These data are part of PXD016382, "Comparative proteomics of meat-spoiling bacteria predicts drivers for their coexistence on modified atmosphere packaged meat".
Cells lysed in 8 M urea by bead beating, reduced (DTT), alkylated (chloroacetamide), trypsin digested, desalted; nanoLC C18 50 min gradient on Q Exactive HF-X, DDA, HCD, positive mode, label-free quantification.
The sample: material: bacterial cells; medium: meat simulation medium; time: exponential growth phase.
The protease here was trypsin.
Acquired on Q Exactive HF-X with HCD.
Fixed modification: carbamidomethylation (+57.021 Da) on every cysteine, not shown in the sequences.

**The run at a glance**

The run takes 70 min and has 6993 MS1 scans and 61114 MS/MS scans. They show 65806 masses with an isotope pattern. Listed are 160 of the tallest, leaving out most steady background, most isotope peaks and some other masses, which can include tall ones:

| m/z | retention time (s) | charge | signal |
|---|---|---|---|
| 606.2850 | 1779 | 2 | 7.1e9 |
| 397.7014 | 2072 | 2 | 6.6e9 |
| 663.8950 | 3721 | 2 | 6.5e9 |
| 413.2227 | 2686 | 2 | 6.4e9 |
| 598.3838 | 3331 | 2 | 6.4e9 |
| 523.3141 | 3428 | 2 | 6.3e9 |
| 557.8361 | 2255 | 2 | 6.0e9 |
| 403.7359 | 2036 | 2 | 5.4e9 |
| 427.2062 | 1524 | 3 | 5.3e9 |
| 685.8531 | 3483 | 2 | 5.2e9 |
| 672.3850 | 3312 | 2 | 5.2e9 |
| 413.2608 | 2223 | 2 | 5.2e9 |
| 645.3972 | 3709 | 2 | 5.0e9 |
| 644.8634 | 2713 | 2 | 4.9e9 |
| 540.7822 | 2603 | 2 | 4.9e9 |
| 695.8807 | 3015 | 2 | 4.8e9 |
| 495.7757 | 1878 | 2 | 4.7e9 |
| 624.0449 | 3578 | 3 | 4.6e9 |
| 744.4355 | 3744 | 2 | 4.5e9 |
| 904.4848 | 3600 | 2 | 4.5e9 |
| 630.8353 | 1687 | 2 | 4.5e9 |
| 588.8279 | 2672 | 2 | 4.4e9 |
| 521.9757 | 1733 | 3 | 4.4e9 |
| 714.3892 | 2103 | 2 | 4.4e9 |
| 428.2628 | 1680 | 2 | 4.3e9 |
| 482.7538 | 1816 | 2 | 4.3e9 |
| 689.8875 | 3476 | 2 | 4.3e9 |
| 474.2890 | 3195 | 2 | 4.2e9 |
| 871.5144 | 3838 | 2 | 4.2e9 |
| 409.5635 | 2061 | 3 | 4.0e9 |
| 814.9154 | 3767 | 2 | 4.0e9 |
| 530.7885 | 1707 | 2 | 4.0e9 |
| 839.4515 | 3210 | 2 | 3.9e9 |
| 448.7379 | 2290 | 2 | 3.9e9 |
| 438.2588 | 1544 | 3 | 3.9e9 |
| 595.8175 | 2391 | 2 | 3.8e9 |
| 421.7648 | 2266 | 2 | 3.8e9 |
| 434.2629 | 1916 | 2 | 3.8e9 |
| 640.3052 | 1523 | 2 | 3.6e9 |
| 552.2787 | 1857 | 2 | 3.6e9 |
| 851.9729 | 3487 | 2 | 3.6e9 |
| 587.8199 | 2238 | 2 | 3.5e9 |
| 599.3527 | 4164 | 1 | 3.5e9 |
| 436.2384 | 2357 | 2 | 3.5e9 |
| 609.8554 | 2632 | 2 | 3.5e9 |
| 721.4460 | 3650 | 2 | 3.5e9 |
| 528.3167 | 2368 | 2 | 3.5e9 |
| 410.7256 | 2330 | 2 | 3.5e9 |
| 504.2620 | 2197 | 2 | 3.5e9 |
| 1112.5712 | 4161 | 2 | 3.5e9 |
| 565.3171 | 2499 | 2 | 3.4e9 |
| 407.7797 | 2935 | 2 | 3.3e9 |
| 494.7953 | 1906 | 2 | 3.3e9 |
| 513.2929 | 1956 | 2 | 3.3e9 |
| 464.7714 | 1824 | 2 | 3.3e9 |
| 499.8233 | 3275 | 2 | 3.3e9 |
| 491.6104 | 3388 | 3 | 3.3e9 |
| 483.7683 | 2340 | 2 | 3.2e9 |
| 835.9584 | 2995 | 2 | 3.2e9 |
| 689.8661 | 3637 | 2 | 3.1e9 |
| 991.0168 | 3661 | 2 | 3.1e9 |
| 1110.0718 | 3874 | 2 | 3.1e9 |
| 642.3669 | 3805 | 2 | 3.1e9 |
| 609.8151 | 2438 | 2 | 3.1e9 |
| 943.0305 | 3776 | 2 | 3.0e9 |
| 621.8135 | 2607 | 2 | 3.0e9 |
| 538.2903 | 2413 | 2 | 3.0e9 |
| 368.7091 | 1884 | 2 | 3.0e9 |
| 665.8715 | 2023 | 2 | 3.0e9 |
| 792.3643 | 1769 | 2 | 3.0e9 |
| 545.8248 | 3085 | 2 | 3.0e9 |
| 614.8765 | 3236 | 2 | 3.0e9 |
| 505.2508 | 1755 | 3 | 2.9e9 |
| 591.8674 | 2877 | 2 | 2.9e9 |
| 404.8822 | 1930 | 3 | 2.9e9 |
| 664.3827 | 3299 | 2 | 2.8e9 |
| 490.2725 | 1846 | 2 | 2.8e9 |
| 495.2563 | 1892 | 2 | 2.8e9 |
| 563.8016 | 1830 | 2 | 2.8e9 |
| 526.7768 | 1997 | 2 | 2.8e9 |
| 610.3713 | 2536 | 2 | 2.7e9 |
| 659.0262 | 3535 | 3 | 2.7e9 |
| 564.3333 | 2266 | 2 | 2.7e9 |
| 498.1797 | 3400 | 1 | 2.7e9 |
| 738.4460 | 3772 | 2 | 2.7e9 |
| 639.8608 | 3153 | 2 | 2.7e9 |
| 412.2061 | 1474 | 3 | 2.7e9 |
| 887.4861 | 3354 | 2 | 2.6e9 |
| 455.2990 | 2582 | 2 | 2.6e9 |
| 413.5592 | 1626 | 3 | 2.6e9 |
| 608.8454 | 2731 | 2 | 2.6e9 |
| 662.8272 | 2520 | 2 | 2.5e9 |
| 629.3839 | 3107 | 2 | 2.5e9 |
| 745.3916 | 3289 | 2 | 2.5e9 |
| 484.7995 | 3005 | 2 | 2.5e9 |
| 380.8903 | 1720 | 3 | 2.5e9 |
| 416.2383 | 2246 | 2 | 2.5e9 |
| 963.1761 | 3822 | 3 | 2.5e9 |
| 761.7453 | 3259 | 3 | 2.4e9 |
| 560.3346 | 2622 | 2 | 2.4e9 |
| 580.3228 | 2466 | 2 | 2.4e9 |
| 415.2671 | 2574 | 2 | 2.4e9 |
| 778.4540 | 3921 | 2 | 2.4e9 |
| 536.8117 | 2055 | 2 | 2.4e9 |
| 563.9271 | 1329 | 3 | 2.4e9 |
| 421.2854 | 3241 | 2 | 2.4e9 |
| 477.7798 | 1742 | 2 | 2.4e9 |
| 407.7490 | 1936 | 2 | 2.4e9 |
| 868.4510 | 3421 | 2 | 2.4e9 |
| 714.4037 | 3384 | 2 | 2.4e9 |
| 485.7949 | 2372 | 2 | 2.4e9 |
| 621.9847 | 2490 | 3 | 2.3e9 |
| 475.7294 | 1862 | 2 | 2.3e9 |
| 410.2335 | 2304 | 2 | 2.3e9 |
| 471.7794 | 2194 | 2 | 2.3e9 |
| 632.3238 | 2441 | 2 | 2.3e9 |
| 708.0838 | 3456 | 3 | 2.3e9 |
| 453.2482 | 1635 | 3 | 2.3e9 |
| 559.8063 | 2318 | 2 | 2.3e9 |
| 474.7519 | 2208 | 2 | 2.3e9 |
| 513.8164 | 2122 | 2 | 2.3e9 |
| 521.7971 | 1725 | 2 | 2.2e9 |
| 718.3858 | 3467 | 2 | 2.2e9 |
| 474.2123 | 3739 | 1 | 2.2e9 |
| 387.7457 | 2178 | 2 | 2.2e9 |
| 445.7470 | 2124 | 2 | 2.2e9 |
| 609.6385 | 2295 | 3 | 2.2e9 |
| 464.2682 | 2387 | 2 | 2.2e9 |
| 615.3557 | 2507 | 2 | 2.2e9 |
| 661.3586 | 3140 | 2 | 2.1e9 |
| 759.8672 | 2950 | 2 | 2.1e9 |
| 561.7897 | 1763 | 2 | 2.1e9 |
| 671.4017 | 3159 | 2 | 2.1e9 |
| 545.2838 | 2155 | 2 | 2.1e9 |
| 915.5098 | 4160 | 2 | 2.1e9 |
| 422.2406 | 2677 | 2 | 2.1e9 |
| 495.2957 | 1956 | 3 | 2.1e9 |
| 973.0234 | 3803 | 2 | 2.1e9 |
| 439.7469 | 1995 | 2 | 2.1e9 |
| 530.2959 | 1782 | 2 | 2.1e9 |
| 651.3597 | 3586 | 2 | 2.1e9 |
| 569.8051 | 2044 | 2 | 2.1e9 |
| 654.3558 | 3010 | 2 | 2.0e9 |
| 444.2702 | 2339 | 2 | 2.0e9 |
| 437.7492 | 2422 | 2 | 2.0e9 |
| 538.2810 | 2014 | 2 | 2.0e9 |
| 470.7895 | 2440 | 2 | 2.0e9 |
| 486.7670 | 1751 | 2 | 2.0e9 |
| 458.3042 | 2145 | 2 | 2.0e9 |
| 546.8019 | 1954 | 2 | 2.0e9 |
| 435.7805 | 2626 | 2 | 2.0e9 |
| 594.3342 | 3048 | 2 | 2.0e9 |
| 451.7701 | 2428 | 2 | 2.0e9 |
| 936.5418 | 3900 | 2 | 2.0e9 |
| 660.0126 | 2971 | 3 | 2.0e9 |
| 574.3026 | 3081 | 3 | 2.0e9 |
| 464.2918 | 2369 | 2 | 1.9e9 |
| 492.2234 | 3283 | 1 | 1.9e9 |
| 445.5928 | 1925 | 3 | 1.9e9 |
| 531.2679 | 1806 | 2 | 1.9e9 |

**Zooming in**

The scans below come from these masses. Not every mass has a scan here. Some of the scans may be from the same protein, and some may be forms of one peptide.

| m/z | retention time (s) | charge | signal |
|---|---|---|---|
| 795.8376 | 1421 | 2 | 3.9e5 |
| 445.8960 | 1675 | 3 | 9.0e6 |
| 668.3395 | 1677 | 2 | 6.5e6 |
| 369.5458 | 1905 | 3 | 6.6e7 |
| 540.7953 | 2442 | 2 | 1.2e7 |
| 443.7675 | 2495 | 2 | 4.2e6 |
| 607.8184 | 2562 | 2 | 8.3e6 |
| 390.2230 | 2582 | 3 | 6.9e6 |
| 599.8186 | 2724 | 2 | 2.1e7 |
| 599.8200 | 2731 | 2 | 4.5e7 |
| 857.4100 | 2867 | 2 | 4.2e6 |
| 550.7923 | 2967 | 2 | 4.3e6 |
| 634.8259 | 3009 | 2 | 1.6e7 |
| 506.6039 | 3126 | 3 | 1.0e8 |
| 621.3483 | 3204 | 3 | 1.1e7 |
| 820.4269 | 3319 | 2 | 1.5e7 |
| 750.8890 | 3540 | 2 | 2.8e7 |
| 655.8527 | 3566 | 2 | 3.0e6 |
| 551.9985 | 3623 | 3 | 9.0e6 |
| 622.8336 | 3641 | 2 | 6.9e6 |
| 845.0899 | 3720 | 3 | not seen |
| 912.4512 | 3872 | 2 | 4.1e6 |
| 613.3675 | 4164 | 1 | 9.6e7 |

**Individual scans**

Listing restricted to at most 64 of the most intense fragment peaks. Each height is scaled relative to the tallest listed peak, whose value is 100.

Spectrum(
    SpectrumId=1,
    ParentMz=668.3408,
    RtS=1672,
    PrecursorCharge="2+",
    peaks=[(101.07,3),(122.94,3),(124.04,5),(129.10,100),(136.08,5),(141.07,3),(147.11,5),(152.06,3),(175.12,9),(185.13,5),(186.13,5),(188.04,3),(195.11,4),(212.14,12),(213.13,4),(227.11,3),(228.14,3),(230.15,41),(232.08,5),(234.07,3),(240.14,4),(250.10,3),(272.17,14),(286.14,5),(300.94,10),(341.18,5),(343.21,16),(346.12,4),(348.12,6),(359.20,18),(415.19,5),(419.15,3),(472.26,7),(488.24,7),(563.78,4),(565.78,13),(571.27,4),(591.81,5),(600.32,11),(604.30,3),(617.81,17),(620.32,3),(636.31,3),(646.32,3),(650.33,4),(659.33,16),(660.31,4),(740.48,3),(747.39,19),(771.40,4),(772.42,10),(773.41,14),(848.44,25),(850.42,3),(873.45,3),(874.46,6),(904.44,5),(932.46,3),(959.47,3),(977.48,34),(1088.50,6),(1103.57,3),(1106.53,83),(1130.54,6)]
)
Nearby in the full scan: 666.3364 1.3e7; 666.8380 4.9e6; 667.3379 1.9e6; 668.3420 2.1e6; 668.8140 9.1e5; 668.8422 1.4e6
Top hit: TKEETFQEAPR 0.99
From: ABC transporter (CKN69_02475, A0A2R8A4S1)
Peak labels: 101.07 -> imm Q, 175.12 -> y1, 212.14 -> b2-H2O, 213.13 -> b2-NH3, 230.15 -> b2, 272.17 -> y2, 286.14 -> b5-H2O++, 341.18 -> b3-H2O, 343.21 -> y3, 359.20 -> b3, 472.26 -> y4, 488.24 -> b4, 571.27 -> b5-H2O, 600.32 -> y5, 617.81 -> y10++, 659.33 -> precursor-H2O++, 747.39 -> y6, 848.44 -> y7, 959.47 -> y8-H2O, 977.48 -> y8, 1088.50 -> y9-H2O, 1106.53 -> y9

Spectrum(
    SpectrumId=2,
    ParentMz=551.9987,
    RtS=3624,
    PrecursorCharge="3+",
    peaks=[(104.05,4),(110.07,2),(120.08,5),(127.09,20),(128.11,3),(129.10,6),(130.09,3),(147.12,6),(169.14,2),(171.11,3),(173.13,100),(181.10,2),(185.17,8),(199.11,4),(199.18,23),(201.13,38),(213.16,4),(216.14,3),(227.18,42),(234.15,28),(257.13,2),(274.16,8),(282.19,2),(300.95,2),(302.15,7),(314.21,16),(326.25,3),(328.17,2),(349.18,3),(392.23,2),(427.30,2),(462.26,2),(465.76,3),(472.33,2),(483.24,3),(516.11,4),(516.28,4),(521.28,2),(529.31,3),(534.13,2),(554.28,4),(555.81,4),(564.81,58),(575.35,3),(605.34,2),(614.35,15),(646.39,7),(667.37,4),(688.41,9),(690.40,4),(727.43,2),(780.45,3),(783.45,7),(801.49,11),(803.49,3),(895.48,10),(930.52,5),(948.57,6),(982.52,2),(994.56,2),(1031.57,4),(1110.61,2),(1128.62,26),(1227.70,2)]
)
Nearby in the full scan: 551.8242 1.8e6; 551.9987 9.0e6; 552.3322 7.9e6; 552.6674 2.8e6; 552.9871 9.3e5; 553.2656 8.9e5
Top hit: SILLVPTFHALLDSK 0.99
From: Bacterial membrane protein YfhO (CKN69_12305, A0A7Z8G383)
Peak labels: 110.07 -> imm H, 120.08 -> imm F, 129.10 -> y1-H2O, 130.09 -> y1-NH3, 147.12 -> y1, 171.11 -> int. PT-CO, 173.13 -> a2, 181.10 -> int. PT-H2O, 185.17 -> int. LV-CO, 199.11 -> int. PT, 199.18 -> int. IL-CO, 201.13 -> b2, 213.16 -> int. LV, 216.14 -> y2-H2O, 227.18 -> int. IL, 234.15 -> y2, 314.21 -> b3, 326.25 -> int. LLV, 349.18 -> y3, 392.23 -> y7++, 427.30 -> b4, 462.26 -> y4, 465.76 -> y8++, 483.24 -> int. PTFH, 516.28 -> y9++, 554.28 -> int. PTFHA, 555.81 -> y10-H2O++, 564.81 -> y10++, 575.35 -> y5, 605.34 -> y11-H2O++, 614.35 -> y11++, 646.39 -> y6, 667.37 -> int. PTFHAL, 783.45 -> y7, 930.52 -> y8, 1031.57 -> y9, 1110.61 -> y10-H2O, 1128.62 -> y10, 1227.70 -> y11

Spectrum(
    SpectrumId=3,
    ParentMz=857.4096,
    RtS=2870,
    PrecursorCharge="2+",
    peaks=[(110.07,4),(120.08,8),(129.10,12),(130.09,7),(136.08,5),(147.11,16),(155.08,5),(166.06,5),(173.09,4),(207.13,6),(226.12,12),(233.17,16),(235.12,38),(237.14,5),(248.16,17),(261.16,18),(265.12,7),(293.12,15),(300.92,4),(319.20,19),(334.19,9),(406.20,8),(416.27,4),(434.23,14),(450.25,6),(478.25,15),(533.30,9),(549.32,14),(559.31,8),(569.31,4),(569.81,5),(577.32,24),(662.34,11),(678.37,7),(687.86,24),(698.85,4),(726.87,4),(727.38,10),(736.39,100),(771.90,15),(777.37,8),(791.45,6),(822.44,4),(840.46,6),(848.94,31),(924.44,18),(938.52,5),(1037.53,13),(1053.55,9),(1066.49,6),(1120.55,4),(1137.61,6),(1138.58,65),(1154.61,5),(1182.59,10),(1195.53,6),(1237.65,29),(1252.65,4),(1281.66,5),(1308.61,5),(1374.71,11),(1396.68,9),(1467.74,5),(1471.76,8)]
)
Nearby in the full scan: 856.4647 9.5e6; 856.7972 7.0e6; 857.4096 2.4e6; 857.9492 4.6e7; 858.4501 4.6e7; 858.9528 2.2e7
Top hit: YELLENEMTSEEVK 0.90
From: Alpha-acetolactate decarboxylase (budA, A0A7Z8CWG5)
Peak labels: 129.10 -> y1-H2O, 130.09 -> y1-NH3, 136.08 -> imm Y, 147.11 -> y1, 265.12 -> a2, 293.12 -> b2, 406.20 -> b3, 1066.49 -> y9, 1195.53 -> y10, 1308.61 -> y11
Probably mixed in: ATAPHVTLFDEVDATK [z=2] - 173.09 -> b2, 248.16 -> y2, 319.20 -> y3, 434.23 -> y4, 478.25 -> b5, 533.30 -> y5, 577.32 -> b6, 662.34 -> y6, 678.37 -> b7, 777.37 -> y7, 791.45 -> b8, 924.44 -> y8, 938.52 -> b9, 1037.53 -> y9, 1053.55 -> b10, 1138.58 -> y10, 1182.59 -> b11, 1237.65 -> y11, 1281.66 -> b12, 1374.71 -> y12, 1396.68 -> b13, 1467.74 -> b14, 1471.76 -> y13

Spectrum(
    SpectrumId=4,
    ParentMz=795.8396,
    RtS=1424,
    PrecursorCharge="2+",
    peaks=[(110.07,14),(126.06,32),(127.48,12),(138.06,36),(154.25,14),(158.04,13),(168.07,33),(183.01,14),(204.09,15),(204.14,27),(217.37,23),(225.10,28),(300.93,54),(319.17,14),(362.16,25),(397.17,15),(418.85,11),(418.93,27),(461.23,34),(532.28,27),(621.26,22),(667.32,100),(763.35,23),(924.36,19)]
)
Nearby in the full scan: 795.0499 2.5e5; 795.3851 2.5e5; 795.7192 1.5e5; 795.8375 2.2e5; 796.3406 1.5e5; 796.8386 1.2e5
Top hit: no peptide assigned

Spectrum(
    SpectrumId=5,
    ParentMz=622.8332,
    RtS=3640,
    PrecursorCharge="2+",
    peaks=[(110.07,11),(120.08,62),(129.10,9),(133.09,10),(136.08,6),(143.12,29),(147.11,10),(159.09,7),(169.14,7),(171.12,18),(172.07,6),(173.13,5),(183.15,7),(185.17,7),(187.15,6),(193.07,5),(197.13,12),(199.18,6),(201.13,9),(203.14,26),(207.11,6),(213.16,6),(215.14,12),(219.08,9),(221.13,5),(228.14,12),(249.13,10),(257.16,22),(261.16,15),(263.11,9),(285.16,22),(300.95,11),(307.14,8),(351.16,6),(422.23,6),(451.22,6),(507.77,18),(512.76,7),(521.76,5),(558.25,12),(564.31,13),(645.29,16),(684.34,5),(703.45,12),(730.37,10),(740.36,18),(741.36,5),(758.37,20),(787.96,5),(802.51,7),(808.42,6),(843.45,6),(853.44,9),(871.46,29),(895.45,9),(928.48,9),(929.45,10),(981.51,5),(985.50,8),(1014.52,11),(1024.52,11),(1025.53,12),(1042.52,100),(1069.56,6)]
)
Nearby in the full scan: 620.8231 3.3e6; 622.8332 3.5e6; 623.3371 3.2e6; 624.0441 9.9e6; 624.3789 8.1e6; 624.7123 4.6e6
Top hit: FSWHSLLGGGLA 0.99
From: Bacterial membrane protein YfhO (CKN69_12305, A0A7Z8G383)
Peak labels: 110.07 -> imm H, 120.08 -> imm F, 143.12 -> int. LG-CO, 159.09 -> imm W, 171.12 -> int. LG, 172.07 -> int. GGG, 173.13 -> int. SL-CO, 201.13 -> int. SL, 203.14 -> y2, 207.11 -> a2, 228.14 -> int. LGG, 285.16 -> int. LGGG, 512.76 -> b10-H2O++, 521.76 -> b10++, 558.25 -> b4, 645.29 -> b5, 730.37 -> a6, 740.36 -> b6-H2O, 758.37 -> b6, 853.44 -> b7-H2O, 871.46 -> b7, 928.48 -> b8, 985.50 -> b9, 1014.52 -> a10, 1024.52 -> b10-H2O, 1025.53 -> b10-H2O isotope, 1042.52 -> b10

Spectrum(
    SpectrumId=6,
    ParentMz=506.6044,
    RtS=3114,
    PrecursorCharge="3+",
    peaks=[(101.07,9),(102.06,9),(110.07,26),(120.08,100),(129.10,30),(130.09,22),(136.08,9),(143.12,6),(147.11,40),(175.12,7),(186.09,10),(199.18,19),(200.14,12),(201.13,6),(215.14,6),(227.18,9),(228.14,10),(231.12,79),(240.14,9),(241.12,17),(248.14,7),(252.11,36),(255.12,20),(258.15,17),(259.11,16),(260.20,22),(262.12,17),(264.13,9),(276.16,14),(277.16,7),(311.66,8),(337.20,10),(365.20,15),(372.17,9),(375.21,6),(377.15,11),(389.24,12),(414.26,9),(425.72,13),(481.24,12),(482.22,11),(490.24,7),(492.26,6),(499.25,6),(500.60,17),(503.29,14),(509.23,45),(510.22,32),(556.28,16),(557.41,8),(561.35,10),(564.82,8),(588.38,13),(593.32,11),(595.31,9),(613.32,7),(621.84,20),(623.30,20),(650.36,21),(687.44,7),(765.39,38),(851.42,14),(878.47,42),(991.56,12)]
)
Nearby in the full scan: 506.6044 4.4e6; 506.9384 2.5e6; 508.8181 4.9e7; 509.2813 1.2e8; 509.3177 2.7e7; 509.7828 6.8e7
Top hit: QFGGHILDFNLEK 0.99
From: Alpha-acetolactate decarboxylase (budA, A0A7Z8CWG5)
Peak labels: 101.07 -> a1, 102.06 -> imm E, 110.07 -> imm H, 120.08 -> imm F, 129.10 -> y1-H2O, 130.09 -> y1-NH3, 147.11 -> y1, 199.18 -> int. IL-CO, 200.14 -> int. NL-CO, 227.18 -> int. IL, 228.14 -> int. NL, 248.14 -> a2, 252.11 -> int. GGH, 255.12 -> b5-H2O++, 258.15 -> y2-H2O, 259.11 -> b2-NH3, 262.12 -> int. FN, 264.13 -> b5++, 276.16 -> y2, 311.66 -> b6-H2O++, 365.20 -> int. GGHI, 372.17 -> b4-H2O, 375.21 -> int. FNL, 377.15 -> int. DFN, 389.24 -> y3, 425.72 -> b8-H2O++, 490.24 -> int. LDFN, 499.25 -> b9-H2O++, 500.60 -> precursor-H2O+++, 503.29 -> y4, 509.23 -> b5-H2O, 510.22 -> b5-NH3, 556.28 -> b10-H2O++, 564.82 -> y9++, 613.32 -> y11-NH3++, 621.84 -> y11++, 623.30 -> b6-NH3, 650.36 -> y5, 765.39 -> y6, 851.42 -> b8-NH3, 878.47 -> y7, 991.56 -> y8

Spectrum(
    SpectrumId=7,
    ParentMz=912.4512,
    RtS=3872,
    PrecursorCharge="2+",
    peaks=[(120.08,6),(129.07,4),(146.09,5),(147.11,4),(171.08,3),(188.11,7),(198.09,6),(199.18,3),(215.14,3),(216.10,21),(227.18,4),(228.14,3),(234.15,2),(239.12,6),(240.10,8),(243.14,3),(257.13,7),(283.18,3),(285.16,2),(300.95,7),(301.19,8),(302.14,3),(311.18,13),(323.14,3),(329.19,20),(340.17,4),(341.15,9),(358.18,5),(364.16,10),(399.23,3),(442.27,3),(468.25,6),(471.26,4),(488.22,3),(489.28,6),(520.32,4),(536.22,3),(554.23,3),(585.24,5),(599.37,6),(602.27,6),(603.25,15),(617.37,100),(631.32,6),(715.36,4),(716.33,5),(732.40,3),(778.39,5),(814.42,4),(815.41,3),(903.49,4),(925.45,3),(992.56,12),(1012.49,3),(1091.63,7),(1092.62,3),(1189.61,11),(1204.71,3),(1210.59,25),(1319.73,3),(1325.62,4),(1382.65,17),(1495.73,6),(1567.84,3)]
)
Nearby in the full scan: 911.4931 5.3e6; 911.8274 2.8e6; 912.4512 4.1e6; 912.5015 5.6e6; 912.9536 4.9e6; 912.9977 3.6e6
Top hit: NTLLGDPTSFFYSFSK 0.90
From: Bacterial membrane protein YfhO (CKN69_12305, A0A7Z8G383)
Peak labels: 120.08 -> imm F, 147.11 -> y1, 188.11 -> a2, 198.09 -> b2-H2O, 216.10 -> b2, 234.15 -> y2, 301.19 -> a3, 311.18 -> b3-H2O, 329.19 -> b3, 399.23 -> int. LLGD, 442.27 -> b4, 468.25 -> y4, 631.32 -> y5, 778.39 -> y6, 925.45 -> y7, 1012.49 -> y8, 1210.59 -> y10, 1325.62 -> y11, 1382.65 -> y12, 1495.73 -> y13
Probably mixed in: QQTFDLVFLDPPYLK [z=2] - 257.13 -> b2, 358.18 -> b3, 520.32 -> y4, 617.37 -> y5, 732.40 -> y6, 992.56 -> y8, 1091.63 -> y9, 1204.71 -> y10, 1319.73 -> y11

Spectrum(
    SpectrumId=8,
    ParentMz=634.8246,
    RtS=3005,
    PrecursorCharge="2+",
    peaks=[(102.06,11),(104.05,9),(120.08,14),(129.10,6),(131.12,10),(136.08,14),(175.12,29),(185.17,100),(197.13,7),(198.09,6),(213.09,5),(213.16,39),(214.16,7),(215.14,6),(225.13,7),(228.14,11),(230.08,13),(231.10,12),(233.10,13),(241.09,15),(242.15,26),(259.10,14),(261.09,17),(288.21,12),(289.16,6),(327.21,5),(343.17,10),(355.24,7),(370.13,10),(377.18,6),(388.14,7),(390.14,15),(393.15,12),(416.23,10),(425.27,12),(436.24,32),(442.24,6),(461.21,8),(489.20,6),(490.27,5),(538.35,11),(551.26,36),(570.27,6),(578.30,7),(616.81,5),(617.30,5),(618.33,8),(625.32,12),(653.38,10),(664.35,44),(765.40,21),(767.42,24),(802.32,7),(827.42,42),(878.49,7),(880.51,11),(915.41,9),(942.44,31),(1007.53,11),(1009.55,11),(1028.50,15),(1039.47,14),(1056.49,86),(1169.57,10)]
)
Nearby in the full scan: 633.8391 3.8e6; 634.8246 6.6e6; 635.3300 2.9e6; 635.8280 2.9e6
Top hit: VLNDYLDFNR 0.99
From: QueT transporter family protein (CKN69_09025, A0A2R7ZVM2)
Peak labels: 120.08 -> imm F, 136.08 -> imm Y, 175.12 -> y1, 185.17 -> a2, 213.16 -> b2, 228.14 -> int. LN, 230.08 -> int. ND, 289.16 -> y2, 327.21 -> b3, 343.17 -> int. LND, 393.15 -> int. NDY, 436.24 -> y3, 442.24 -> b4, 551.26 -> y4, 664.35 -> y5, 827.42 -> y6, 942.44 -> y7, 1039.47 -> y8-NH3, 1056.49 -> y8, 1169.57 -> y9

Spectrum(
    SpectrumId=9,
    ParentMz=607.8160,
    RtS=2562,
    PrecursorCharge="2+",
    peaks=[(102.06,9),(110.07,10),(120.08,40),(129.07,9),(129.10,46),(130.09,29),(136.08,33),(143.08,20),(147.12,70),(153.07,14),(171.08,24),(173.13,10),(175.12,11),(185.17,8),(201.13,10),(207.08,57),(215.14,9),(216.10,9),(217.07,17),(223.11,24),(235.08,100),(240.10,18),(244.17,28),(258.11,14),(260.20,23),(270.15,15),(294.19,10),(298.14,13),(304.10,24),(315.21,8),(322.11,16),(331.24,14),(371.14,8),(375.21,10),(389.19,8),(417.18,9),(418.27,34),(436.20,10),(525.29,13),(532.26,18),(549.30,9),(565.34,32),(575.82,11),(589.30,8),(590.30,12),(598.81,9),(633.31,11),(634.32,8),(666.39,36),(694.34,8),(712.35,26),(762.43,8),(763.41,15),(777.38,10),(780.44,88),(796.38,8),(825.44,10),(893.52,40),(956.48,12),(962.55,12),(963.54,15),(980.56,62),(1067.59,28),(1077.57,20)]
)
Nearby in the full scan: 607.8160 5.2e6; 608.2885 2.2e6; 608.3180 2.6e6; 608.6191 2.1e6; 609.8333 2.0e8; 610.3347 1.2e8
Top hit: M(ox)SSLNTFSAIK 0.99
From: Alpha-acetolactate decarboxylase (budA, A0A7Z8CWG5)
Peak labels: 120.08 -> imm F, 129.10 -> y1-H2O, 130.09 -> y1-NH3, 147.12 -> y1, 171.08 -> b2-CH4SO, 173.13 -> int. SL-CO, 201.13 -> int. SL, 207.08 -> a2, 216.10 -> int. NT, 217.07 -> b2-H2O, 235.08 -> b2, 260.20 -> y2, 304.10 -> b3-H2O, 322.11 -> b3, 331.24 -> y3, 417.18 -> b4-H2O, 418.27 -> y4, 525.29 -> y10-H2O++, 565.34 -> y5, 575.82 -> precursor-CH4SO++, 598.81 -> precursor-H2O++, 666.39 -> y6, 762.43 -> y7-H2O, 763.41 -> y7-NH3, 780.44 -> y7, 893.52 -> y8, 962.55 -> y9-H2O, 980.56 -> y9, 1067.59 -> y10
Probably mixed in: EQMIYICTR [z=2] - 175.12 -> y1, 258.11 -> b2, 436.20 -> y3, 712.35 -> y5, 825.44 -> y6, 956.48 -> y7

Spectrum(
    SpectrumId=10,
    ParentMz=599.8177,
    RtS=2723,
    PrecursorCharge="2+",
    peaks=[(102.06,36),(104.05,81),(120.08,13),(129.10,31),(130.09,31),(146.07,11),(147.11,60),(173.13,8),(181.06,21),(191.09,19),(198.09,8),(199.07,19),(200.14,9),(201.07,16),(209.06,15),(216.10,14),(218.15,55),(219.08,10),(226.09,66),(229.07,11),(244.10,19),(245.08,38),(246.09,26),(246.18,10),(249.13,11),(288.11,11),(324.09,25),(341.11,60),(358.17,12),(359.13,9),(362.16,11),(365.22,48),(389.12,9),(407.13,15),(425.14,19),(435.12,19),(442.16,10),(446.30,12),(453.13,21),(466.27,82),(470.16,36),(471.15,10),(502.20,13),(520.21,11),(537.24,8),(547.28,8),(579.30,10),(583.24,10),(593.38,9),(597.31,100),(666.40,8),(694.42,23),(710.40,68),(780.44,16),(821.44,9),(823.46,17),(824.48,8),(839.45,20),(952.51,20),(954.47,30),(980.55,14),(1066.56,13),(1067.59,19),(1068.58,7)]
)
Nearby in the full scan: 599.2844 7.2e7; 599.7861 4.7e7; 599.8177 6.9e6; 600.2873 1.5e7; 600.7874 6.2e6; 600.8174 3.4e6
Relative to scan 9, this peptide measures about 16.00 Da lighter. The peaks in common include scan 9's y1, y6, y7, y9 and y10. Moved by the same mass: scan 9's b2 to 219.08.
Top hit: MSSLNTFSAIK 0.85
From: Alpha-acetolactate decarboxylase (budA, A0A7Z8CWG5)
Peak labels: 104.05 -> imm M, 120.08 -> imm F, 129.10 -> y1-H2O, 130.09 -> y1-NH3, 147.11 -> y1, 191.09 -> a2, 201.07 -> b2-H2O, 219.08 -> b2, 288.11 -> b3-H2O, 666.40 -> y6, 780.44 -> y7, 980.55 -> y9, 1067.59 -> y10
Probably mixed in: MNEETFSLVK [z=2] - 246.09 -> b2, 246.18 -> y2, 446.30 -> y4, 593.38 -> y5, 694.42 -> y6, 823.46 -> y7, 952.51 -> y8, 1066.56 -> y9

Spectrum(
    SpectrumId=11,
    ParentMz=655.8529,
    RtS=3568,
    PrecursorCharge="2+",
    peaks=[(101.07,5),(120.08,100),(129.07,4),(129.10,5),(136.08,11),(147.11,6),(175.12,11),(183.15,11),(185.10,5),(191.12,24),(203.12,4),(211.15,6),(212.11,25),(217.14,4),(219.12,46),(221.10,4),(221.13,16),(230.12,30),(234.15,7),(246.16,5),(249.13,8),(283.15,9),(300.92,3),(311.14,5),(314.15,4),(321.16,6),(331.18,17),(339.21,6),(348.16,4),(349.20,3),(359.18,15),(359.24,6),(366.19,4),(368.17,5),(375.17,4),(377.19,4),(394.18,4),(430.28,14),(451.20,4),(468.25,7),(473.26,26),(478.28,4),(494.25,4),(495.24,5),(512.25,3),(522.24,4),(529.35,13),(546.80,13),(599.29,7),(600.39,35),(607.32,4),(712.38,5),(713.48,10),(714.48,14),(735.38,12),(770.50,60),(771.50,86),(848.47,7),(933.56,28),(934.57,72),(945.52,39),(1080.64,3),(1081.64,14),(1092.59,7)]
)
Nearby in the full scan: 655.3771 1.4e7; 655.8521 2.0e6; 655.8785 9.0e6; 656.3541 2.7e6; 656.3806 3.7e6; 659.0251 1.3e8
Top hit: FAFPIQEMISK 0.99
From: Bacterial membrane protein YfhO (CKN69_12305, A0A7Z8G383)
Peak labels: 101.07 -> imm Q, 120.08 -> imm F, 129.10 -> y1-H2O, 147.11 -> y1, 191.12 -> a2, 219.12 -> b2, 234.15 -> y2, 339.21 -> int. PIQ, 366.19 -> b3, 468.25 -> int. PIQE, 473.26 -> y8++, 546.80 -> y9++, 599.29 -> int. PIQEM, 607.32 -> y5, 712.38 -> int. PIQEMI, 735.38 -> y6, 848.47 -> y7, 945.52 -> y8, 1092.59 -> y9
Probably mixed in: GATFYGIAVALAR [z=2] - 129.07 -> b2, 175.12 -> y1, 230.12 -> b3, 246.16 -> y2, 359.24 -> y3, 377.19 -> b4, 430.28 -> y4, 529.35 -> y5, 600.39 -> y6, 770.50 -> y8, 933.56 -> y9, 1080.64 -> y10

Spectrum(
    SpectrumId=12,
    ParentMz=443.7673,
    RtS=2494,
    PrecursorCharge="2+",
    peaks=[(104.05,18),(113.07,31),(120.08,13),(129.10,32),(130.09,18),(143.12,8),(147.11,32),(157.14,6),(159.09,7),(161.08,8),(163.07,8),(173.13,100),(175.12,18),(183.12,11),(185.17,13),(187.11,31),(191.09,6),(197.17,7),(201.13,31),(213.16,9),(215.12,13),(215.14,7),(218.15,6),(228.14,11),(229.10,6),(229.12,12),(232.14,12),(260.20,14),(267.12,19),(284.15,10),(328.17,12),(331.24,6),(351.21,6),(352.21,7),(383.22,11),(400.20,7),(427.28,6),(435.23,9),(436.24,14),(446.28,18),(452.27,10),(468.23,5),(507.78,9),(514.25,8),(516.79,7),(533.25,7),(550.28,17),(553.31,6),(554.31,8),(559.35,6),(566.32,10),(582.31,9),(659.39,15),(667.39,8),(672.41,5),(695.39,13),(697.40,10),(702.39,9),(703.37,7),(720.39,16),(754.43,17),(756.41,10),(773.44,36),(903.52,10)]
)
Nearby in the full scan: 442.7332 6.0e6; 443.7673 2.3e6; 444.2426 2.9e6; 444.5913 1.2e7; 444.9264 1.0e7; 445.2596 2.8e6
Top hit: INNVWIK 0.99
From: QueT transporter family protein (CKN69_09025, A0A2R7ZVM2)
Peak labels: 129.10 -> y1-H2O, 130.09 -> y1-NH3, 147.11 -> y1, 159.09 -> imm W, 228.14 -> b2, 260.20 -> y2, 446.28 -> y3, 659.39 -> y5, 756.41 -> y6-NH3, 773.44 -> y6

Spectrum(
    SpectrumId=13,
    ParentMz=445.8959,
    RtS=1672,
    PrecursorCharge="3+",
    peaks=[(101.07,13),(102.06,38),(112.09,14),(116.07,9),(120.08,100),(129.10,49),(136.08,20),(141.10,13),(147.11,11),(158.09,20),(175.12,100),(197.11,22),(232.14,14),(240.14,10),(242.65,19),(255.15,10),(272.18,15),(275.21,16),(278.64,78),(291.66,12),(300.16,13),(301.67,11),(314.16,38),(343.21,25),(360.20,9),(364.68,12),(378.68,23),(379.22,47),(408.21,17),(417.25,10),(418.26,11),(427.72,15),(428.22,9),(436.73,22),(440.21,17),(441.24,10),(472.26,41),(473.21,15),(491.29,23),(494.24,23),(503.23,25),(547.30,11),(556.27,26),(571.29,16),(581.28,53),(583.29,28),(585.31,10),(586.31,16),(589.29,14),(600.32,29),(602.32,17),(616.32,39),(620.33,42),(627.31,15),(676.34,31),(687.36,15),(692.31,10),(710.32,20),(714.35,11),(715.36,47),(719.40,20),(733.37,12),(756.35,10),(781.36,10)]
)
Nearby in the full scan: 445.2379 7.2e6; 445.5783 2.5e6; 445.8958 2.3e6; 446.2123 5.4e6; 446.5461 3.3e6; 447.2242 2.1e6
The same neutral mass as scan 1, at another charge and at about the same time. Shared peaks include scan 1's y1, y2, y3 and y5.
Top hit: TKEETFQEAPR 0.99
From: ABC transporter (CKN69_02475, A0A2R8A4S1)
Peak labels: 101.07 -> imm Q, 102.06 -> imm E, 112.09 -> imm R-NH3, 120.08 -> imm F, 158.09 -> y1-NH3, 175.12 -> y1, 255.15 -> y2-NH3, 272.18 -> y2, 291.66 -> y5-H2O++, 343.21 -> y3, 583.29 -> y5-NH3, 589.29 -> b5, 600.32 -> y5
Probably mixed in: FRHDAESDFGR [z=3] - 232.14 -> y2, 379.22 -> y3, 441.24 -> b3, 494.24 -> y4, 556.27 -> b4, 581.28 -> y5, 627.31 -> b5, 710.32 -> y6, 756.35 -> b6, 781.36 -> y7

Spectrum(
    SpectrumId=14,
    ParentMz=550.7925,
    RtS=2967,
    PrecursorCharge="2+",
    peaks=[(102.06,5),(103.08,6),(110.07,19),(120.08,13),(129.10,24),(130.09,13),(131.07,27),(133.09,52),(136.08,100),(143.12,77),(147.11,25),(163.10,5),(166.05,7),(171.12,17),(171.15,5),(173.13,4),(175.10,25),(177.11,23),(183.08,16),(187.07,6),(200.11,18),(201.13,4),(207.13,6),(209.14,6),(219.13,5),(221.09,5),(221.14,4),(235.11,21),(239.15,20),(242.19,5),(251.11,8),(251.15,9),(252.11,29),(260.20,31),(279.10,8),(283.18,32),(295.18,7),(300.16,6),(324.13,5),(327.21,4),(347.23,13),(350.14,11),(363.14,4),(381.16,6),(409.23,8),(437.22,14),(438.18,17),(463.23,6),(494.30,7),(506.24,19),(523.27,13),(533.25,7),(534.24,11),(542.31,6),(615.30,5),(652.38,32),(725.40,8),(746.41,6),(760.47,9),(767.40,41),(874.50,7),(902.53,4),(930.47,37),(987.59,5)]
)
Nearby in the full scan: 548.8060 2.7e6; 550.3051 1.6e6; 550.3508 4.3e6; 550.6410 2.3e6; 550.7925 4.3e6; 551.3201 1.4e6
Top hit: GLYDGTFSIK 0.99
From: Alpha-acetolactate decarboxylase (budA, A0A7Z8CWG5)
Peak labels: 120.08 -> imm F, 129.10 -> y1-H2O, 130.09 -> y1-NH3, 136.08 -> imm Y, 143.12 -> a2, 147.11 -> y1, 171.12 -> b2, 173.13 -> int. SI-CO, 201.13 -> int. SI, 235.11 -> int. FS, 242.19 -> y2-H2O, 251.11 -> int. YD-CO, 260.20 -> y2, 279.10 -> int. YD, 347.23 -> y3, 494.30 -> y4, 652.38 -> y6, 767.40 -> y7, 930.47 -> y8

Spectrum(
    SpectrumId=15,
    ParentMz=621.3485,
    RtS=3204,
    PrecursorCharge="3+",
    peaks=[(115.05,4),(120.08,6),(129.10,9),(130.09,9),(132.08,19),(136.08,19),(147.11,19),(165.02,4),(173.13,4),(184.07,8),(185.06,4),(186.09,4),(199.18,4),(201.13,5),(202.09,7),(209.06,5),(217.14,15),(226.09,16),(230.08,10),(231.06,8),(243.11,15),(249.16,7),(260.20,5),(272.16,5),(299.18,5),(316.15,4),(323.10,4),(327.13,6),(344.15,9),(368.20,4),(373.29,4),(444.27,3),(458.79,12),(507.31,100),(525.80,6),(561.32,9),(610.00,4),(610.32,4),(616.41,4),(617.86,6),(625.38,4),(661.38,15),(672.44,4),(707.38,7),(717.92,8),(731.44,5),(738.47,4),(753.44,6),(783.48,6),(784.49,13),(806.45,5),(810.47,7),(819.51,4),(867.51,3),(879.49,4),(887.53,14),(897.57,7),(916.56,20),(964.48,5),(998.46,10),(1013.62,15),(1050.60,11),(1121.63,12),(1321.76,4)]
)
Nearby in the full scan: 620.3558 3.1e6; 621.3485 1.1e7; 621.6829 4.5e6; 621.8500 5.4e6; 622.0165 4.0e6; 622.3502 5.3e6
Top hit: NQNALSIAYGVDKDILK 0.99
From: Bacterial membrane protein YfhO (CKN69_12305, A0A7Z8G383)
Peak labels: 129.10 -> y1-H2O, 130.09 -> y1-NH3, 136.08 -> imm Y, 147.11 -> y1, 226.09 -> b2-NH3, 243.11 -> b2, 260.20 -> y2, 272.16 -> int. ALS, 299.18 -> int. NAL, 373.29 -> y3, 444.27 -> y8++, 525.80 -> y9++, 561.32 -> y10++, 616.41 -> y5, 617.86 -> y11++, 661.38 -> y12++, 717.92 -> y13++, 731.44 -> y6, 753.44 -> y14++, 810.47 -> y15++, 887.53 -> y8, 1050.60 -> y9, 1121.63 -> y10, 1321.76 -> y12

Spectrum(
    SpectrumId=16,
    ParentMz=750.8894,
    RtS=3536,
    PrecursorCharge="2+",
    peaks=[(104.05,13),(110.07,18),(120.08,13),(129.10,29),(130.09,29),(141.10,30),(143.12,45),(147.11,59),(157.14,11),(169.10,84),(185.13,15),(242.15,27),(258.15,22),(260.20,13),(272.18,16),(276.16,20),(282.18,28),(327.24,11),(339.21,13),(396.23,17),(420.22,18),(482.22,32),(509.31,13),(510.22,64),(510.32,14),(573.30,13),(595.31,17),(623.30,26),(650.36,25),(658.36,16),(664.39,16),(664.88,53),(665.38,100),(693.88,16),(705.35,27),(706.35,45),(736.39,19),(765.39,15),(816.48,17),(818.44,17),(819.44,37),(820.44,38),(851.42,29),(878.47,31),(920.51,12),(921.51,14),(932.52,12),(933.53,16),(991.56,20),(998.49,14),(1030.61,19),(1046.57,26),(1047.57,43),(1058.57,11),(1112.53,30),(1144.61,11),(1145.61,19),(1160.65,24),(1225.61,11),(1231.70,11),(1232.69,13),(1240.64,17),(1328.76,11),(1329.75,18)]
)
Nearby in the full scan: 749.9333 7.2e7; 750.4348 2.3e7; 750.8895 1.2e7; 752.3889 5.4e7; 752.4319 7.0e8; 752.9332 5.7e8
Compared with scan 6, the neutral mass is about 17.03 Da lighter. Shared peaks include scan 6's y1, y2, y5, y6, y7 and y8.
Top hit: (pyro)-QFGGHILDFNLEK 0.99
From: Alpha-acetolactate decarboxylase (budA, A0A7Z8CWG5)
Peak labels: 110.07 -> imm H, 120.08 -> imm F, 129.10 -> y1-H2O, 130.09 -> y1-NH3, 147.11 -> y1, 258.15 -> y2-H2O, 276.16 -> y2, 482.22 -> a5, 510.22 -> b5, 595.31 -> a6, 623.30 -> b6, 650.36 -> y5, 736.39 -> b7, 765.39 -> y6, 851.42 -> b8, 878.47 -> y7, 991.56 -> y8, 998.49 -> b9, 1112.53 -> b10, 1225.61 -> b11

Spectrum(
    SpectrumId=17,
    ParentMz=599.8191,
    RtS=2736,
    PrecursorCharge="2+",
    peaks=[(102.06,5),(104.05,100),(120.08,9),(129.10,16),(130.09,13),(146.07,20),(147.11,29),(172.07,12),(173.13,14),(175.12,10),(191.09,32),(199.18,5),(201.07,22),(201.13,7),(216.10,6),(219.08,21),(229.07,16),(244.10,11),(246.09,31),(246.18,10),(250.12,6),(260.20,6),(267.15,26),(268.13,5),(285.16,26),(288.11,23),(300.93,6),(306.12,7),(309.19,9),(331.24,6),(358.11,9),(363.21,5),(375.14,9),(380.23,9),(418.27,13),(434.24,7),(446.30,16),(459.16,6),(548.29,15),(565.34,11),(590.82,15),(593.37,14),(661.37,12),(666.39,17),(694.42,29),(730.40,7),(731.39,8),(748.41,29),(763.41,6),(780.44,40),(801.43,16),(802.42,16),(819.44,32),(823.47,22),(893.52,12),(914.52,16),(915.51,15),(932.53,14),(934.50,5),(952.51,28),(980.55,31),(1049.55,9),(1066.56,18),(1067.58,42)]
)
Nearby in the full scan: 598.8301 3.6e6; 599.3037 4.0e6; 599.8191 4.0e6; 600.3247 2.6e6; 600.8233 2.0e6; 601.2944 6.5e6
Same precursor as scan 10 and at about the same time. The peaks in common include scan 10's b2, y1, y6, y7, y9 and y10.
Top hit: MSSLNTFSAIK 0.99
From: Alpha-acetolactate decarboxylase (budA, A0A7Z8CWG5)
Peak labels: 104.05 -> imm M, 120.08 -> imm F, 129.10 -> y1-H2O, 130.09 -> y1-NH3, 147.11 -> y1, 173.13 -> int. SL-CO, 191.09 -> a2, 201.07 -> b2-H2O, 201.13 -> int. SL, 216.10 -> int. NT, 219.08 -> b2, 260.20 -> y2, 288.11 -> b3-H2O, 306.12 -> b3, 331.24 -> y3, 418.27 -> y4, 565.34 -> y5, 590.82 -> precursor-H2O++, 666.39 -> y6, 763.41 -> y7-NH3, 780.44 -> y7, 893.52 -> y8, 980.55 -> y9, 1067.58 -> y10
Probably mixed in: MNEETFSLVK [z=2] - 246.09 -> b2, 246.18 -> y2, 375.14 -> b3, 446.30 -> y4, 593.37 -> y5, 694.42 -> y6, 823.47 -> y7, 952.51 -> y8, 1066.56 -> y9

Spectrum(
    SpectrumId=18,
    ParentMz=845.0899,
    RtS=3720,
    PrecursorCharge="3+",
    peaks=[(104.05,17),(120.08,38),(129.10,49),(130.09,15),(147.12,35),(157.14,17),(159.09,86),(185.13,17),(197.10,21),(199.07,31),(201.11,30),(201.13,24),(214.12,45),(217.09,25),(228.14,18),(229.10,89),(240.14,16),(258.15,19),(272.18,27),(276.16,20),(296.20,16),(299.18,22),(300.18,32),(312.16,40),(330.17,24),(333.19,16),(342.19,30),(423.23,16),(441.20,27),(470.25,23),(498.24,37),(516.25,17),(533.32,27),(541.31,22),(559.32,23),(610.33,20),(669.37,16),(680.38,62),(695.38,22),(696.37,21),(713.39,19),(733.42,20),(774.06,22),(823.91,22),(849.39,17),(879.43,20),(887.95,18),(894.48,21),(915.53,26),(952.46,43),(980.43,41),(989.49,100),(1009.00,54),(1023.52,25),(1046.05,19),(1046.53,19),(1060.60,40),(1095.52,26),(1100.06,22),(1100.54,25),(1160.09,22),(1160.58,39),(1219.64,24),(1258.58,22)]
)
Top hit: ESLWLEQFQLYHFDTTAFEK picked at isotope +1 0.90
From: Bacterial membrane protein YfhO (CKN69_12305, A0A7Z8G383)
Peak labels: 120.08 -> imm F, 129.10 -> y1-H2O, 130.09 -> y1-NH3, 147.12 -> y1, 159.09 -> imm W, 199.07 -> b2-H2O, 217.09 -> b2, 258.15 -> y2-H2O, 276.16 -> y2, 312.16 -> b3-H2O, 330.17 -> b3, 423.23 -> y3, 498.24 -> b4-H2O, 516.25 -> b4, 696.37 -> y6, 823.91 -> y13++, 879.43 -> y14-NH3++, 887.95 -> y14++, 952.46 -> y15++, 1009.00 -> y16++, 1095.52 -> y9, 1258.58 -> y10

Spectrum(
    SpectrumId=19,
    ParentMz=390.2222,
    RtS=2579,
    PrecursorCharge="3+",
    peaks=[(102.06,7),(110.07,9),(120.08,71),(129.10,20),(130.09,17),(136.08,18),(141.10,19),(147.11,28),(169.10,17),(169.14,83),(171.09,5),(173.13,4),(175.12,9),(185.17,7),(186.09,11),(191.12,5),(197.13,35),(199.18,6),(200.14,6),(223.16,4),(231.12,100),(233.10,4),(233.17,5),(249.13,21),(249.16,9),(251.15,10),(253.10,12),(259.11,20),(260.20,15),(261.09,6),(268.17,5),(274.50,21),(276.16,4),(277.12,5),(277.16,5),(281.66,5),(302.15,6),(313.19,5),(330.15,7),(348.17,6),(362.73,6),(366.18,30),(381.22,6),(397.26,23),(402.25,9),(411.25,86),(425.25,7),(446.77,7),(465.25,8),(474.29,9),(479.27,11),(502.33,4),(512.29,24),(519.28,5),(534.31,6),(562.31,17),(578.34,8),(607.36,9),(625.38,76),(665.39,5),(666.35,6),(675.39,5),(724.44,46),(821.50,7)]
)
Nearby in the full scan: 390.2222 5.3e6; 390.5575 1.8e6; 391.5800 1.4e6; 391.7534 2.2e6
Top hit: EFAPVIDHIK 0.99
From: Bacterial membrane protein YfhO (CKN69_12305, A0A7Z8G383)
Peak labels: 102.06 -> a1, 110.07 -> imm H, 120.08 -> imm F, 129.10 -> y1-H2O, 130.09 -> y1-NH3, 141.10 -> int. AP-CO, 147.11 -> y1, 169.10 -> int. AP, 169.14 -> int. PV-CO, 197.13 -> int. PV, 223.16 -> int. HI-CO, 249.13 -> a2, 251.15 -> int. HI, 253.10 -> int. DH, 259.11 -> b2-H2O, 260.20 -> y2, 268.17 -> int. APV, 274.50 -> y7+++, 277.12 -> b2, 313.19 -> y5++, 330.15 -> b3-H2O, 362.73 -> y6++, 366.18 -> int. IDH, 397.26 -> y3, 402.25 -> y7-H2O++, 411.25 -> y7++, 425.25 -> int. PVID, 446.77 -> y8++, 479.27 -> int. IDHI, 512.29 -> y4, 562.31 -> int. PVIDH, 607.36 -> y5-H2O, 625.38 -> y5, 675.39 -> int. PVIDHI, 724.44 -> y6, 821.50 -> y7

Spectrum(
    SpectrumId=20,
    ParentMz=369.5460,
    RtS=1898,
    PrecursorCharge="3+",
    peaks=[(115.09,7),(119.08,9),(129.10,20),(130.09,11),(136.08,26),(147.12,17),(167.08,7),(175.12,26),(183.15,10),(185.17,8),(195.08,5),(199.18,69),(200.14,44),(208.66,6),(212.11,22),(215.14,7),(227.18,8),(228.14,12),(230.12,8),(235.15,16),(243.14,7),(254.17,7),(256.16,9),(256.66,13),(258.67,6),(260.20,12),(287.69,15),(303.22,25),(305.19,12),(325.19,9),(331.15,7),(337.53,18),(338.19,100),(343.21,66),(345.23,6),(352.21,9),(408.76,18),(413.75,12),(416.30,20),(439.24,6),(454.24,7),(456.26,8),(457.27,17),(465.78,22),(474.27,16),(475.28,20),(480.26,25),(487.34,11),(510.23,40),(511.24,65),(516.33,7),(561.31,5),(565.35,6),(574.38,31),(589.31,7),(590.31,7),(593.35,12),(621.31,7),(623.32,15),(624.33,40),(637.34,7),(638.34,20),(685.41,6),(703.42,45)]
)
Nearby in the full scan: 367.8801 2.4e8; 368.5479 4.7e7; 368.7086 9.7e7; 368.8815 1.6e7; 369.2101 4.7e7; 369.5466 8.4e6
Top hit: unassigned

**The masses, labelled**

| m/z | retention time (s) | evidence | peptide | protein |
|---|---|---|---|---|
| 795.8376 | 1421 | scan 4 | unassigned | - |
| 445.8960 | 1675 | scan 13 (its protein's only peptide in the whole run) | TKEETFQEAPR | ABC transporter (A0A2R8A4S1) (rests on one peptide) |
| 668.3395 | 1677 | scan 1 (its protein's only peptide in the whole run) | TKEETFQEAPR | ABC transporter (A0A2R8A4S1) (rests on one peptide) |
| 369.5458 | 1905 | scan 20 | unassigned | - |
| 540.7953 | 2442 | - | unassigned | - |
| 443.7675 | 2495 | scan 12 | INNVWIK | QueT transporter family protein (A0A2R7ZVM2) |
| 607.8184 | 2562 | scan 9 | M(ox)SSLNTFSAIK | budA |
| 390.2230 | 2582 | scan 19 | EFAPVIDHIK | Bacterial membrane protein YfhO (A0A7Z8G383) |
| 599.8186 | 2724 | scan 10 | MSSLNTFSAIK | budA |
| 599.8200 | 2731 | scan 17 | MSSLNTFSAIK | budA |
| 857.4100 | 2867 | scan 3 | YELLENEMTSEEVK | budA |
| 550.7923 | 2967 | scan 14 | GLYDGTFSIK | budA |
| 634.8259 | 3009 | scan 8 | VLNDYLDFNR | QueT transporter family protein (A0A2R7ZVM2) |
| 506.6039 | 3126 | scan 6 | QFGGHILDFNLEK | budA |
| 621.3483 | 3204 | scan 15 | NQNALSIAYGVDKDILK | Bacterial membrane protein YfhO (A0A7Z8G383) |
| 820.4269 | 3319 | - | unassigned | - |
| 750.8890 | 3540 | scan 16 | (pyro)-QFGGHILDFNLEK | budA |
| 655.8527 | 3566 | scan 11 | FAFPIQEMISK | Bacterial membrane protein YfhO (A0A7Z8G383) |
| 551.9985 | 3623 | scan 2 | SILLVPTFHALLDSK | Bacterial membrane protein YfhO (A0A7Z8G383) |
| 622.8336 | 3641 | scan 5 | FSWHSLLGGGLA | Bacterial membrane protein YfhO (A0A7Z8G383) |
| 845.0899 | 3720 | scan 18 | ESLWLEQFQLYHFDTTAFEK picked at isotope +1 | Bacterial membrane protein YfhO (A0A7Z8G383) |
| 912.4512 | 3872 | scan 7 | NTLLGDPTSFFYSFSK | Bacterial membrane protein YfhO (A0A7Z8G383) |
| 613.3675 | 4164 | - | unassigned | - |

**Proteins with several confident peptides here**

- Scans 2, 5, 7, 11, 15, 18 and 19: 7 peptides of Bacterial membrane protein YfhO (CKN69_12305, A0A7Z8G383). These scans cover residues 61-76, 243-269, 281-291, 484-493, 639-655 and 784-803 of its 915 residues.
- Scans 3, 6, 9, 10, 14, 16 and 17: 4 peptides of Alpha-acetolactate decarboxylase (budA, A0A7Z8CWG5). These scans cover residues 19-28, 86-99, 106-116 and 185-197 of its 238 residues.
- Scans 8 and 12: 2 peptides of QueT transporter family protein (CKN69_09025, A0A2R7ZVM2). These scans cover residues 93-99 and 150-159 of its 163 residues.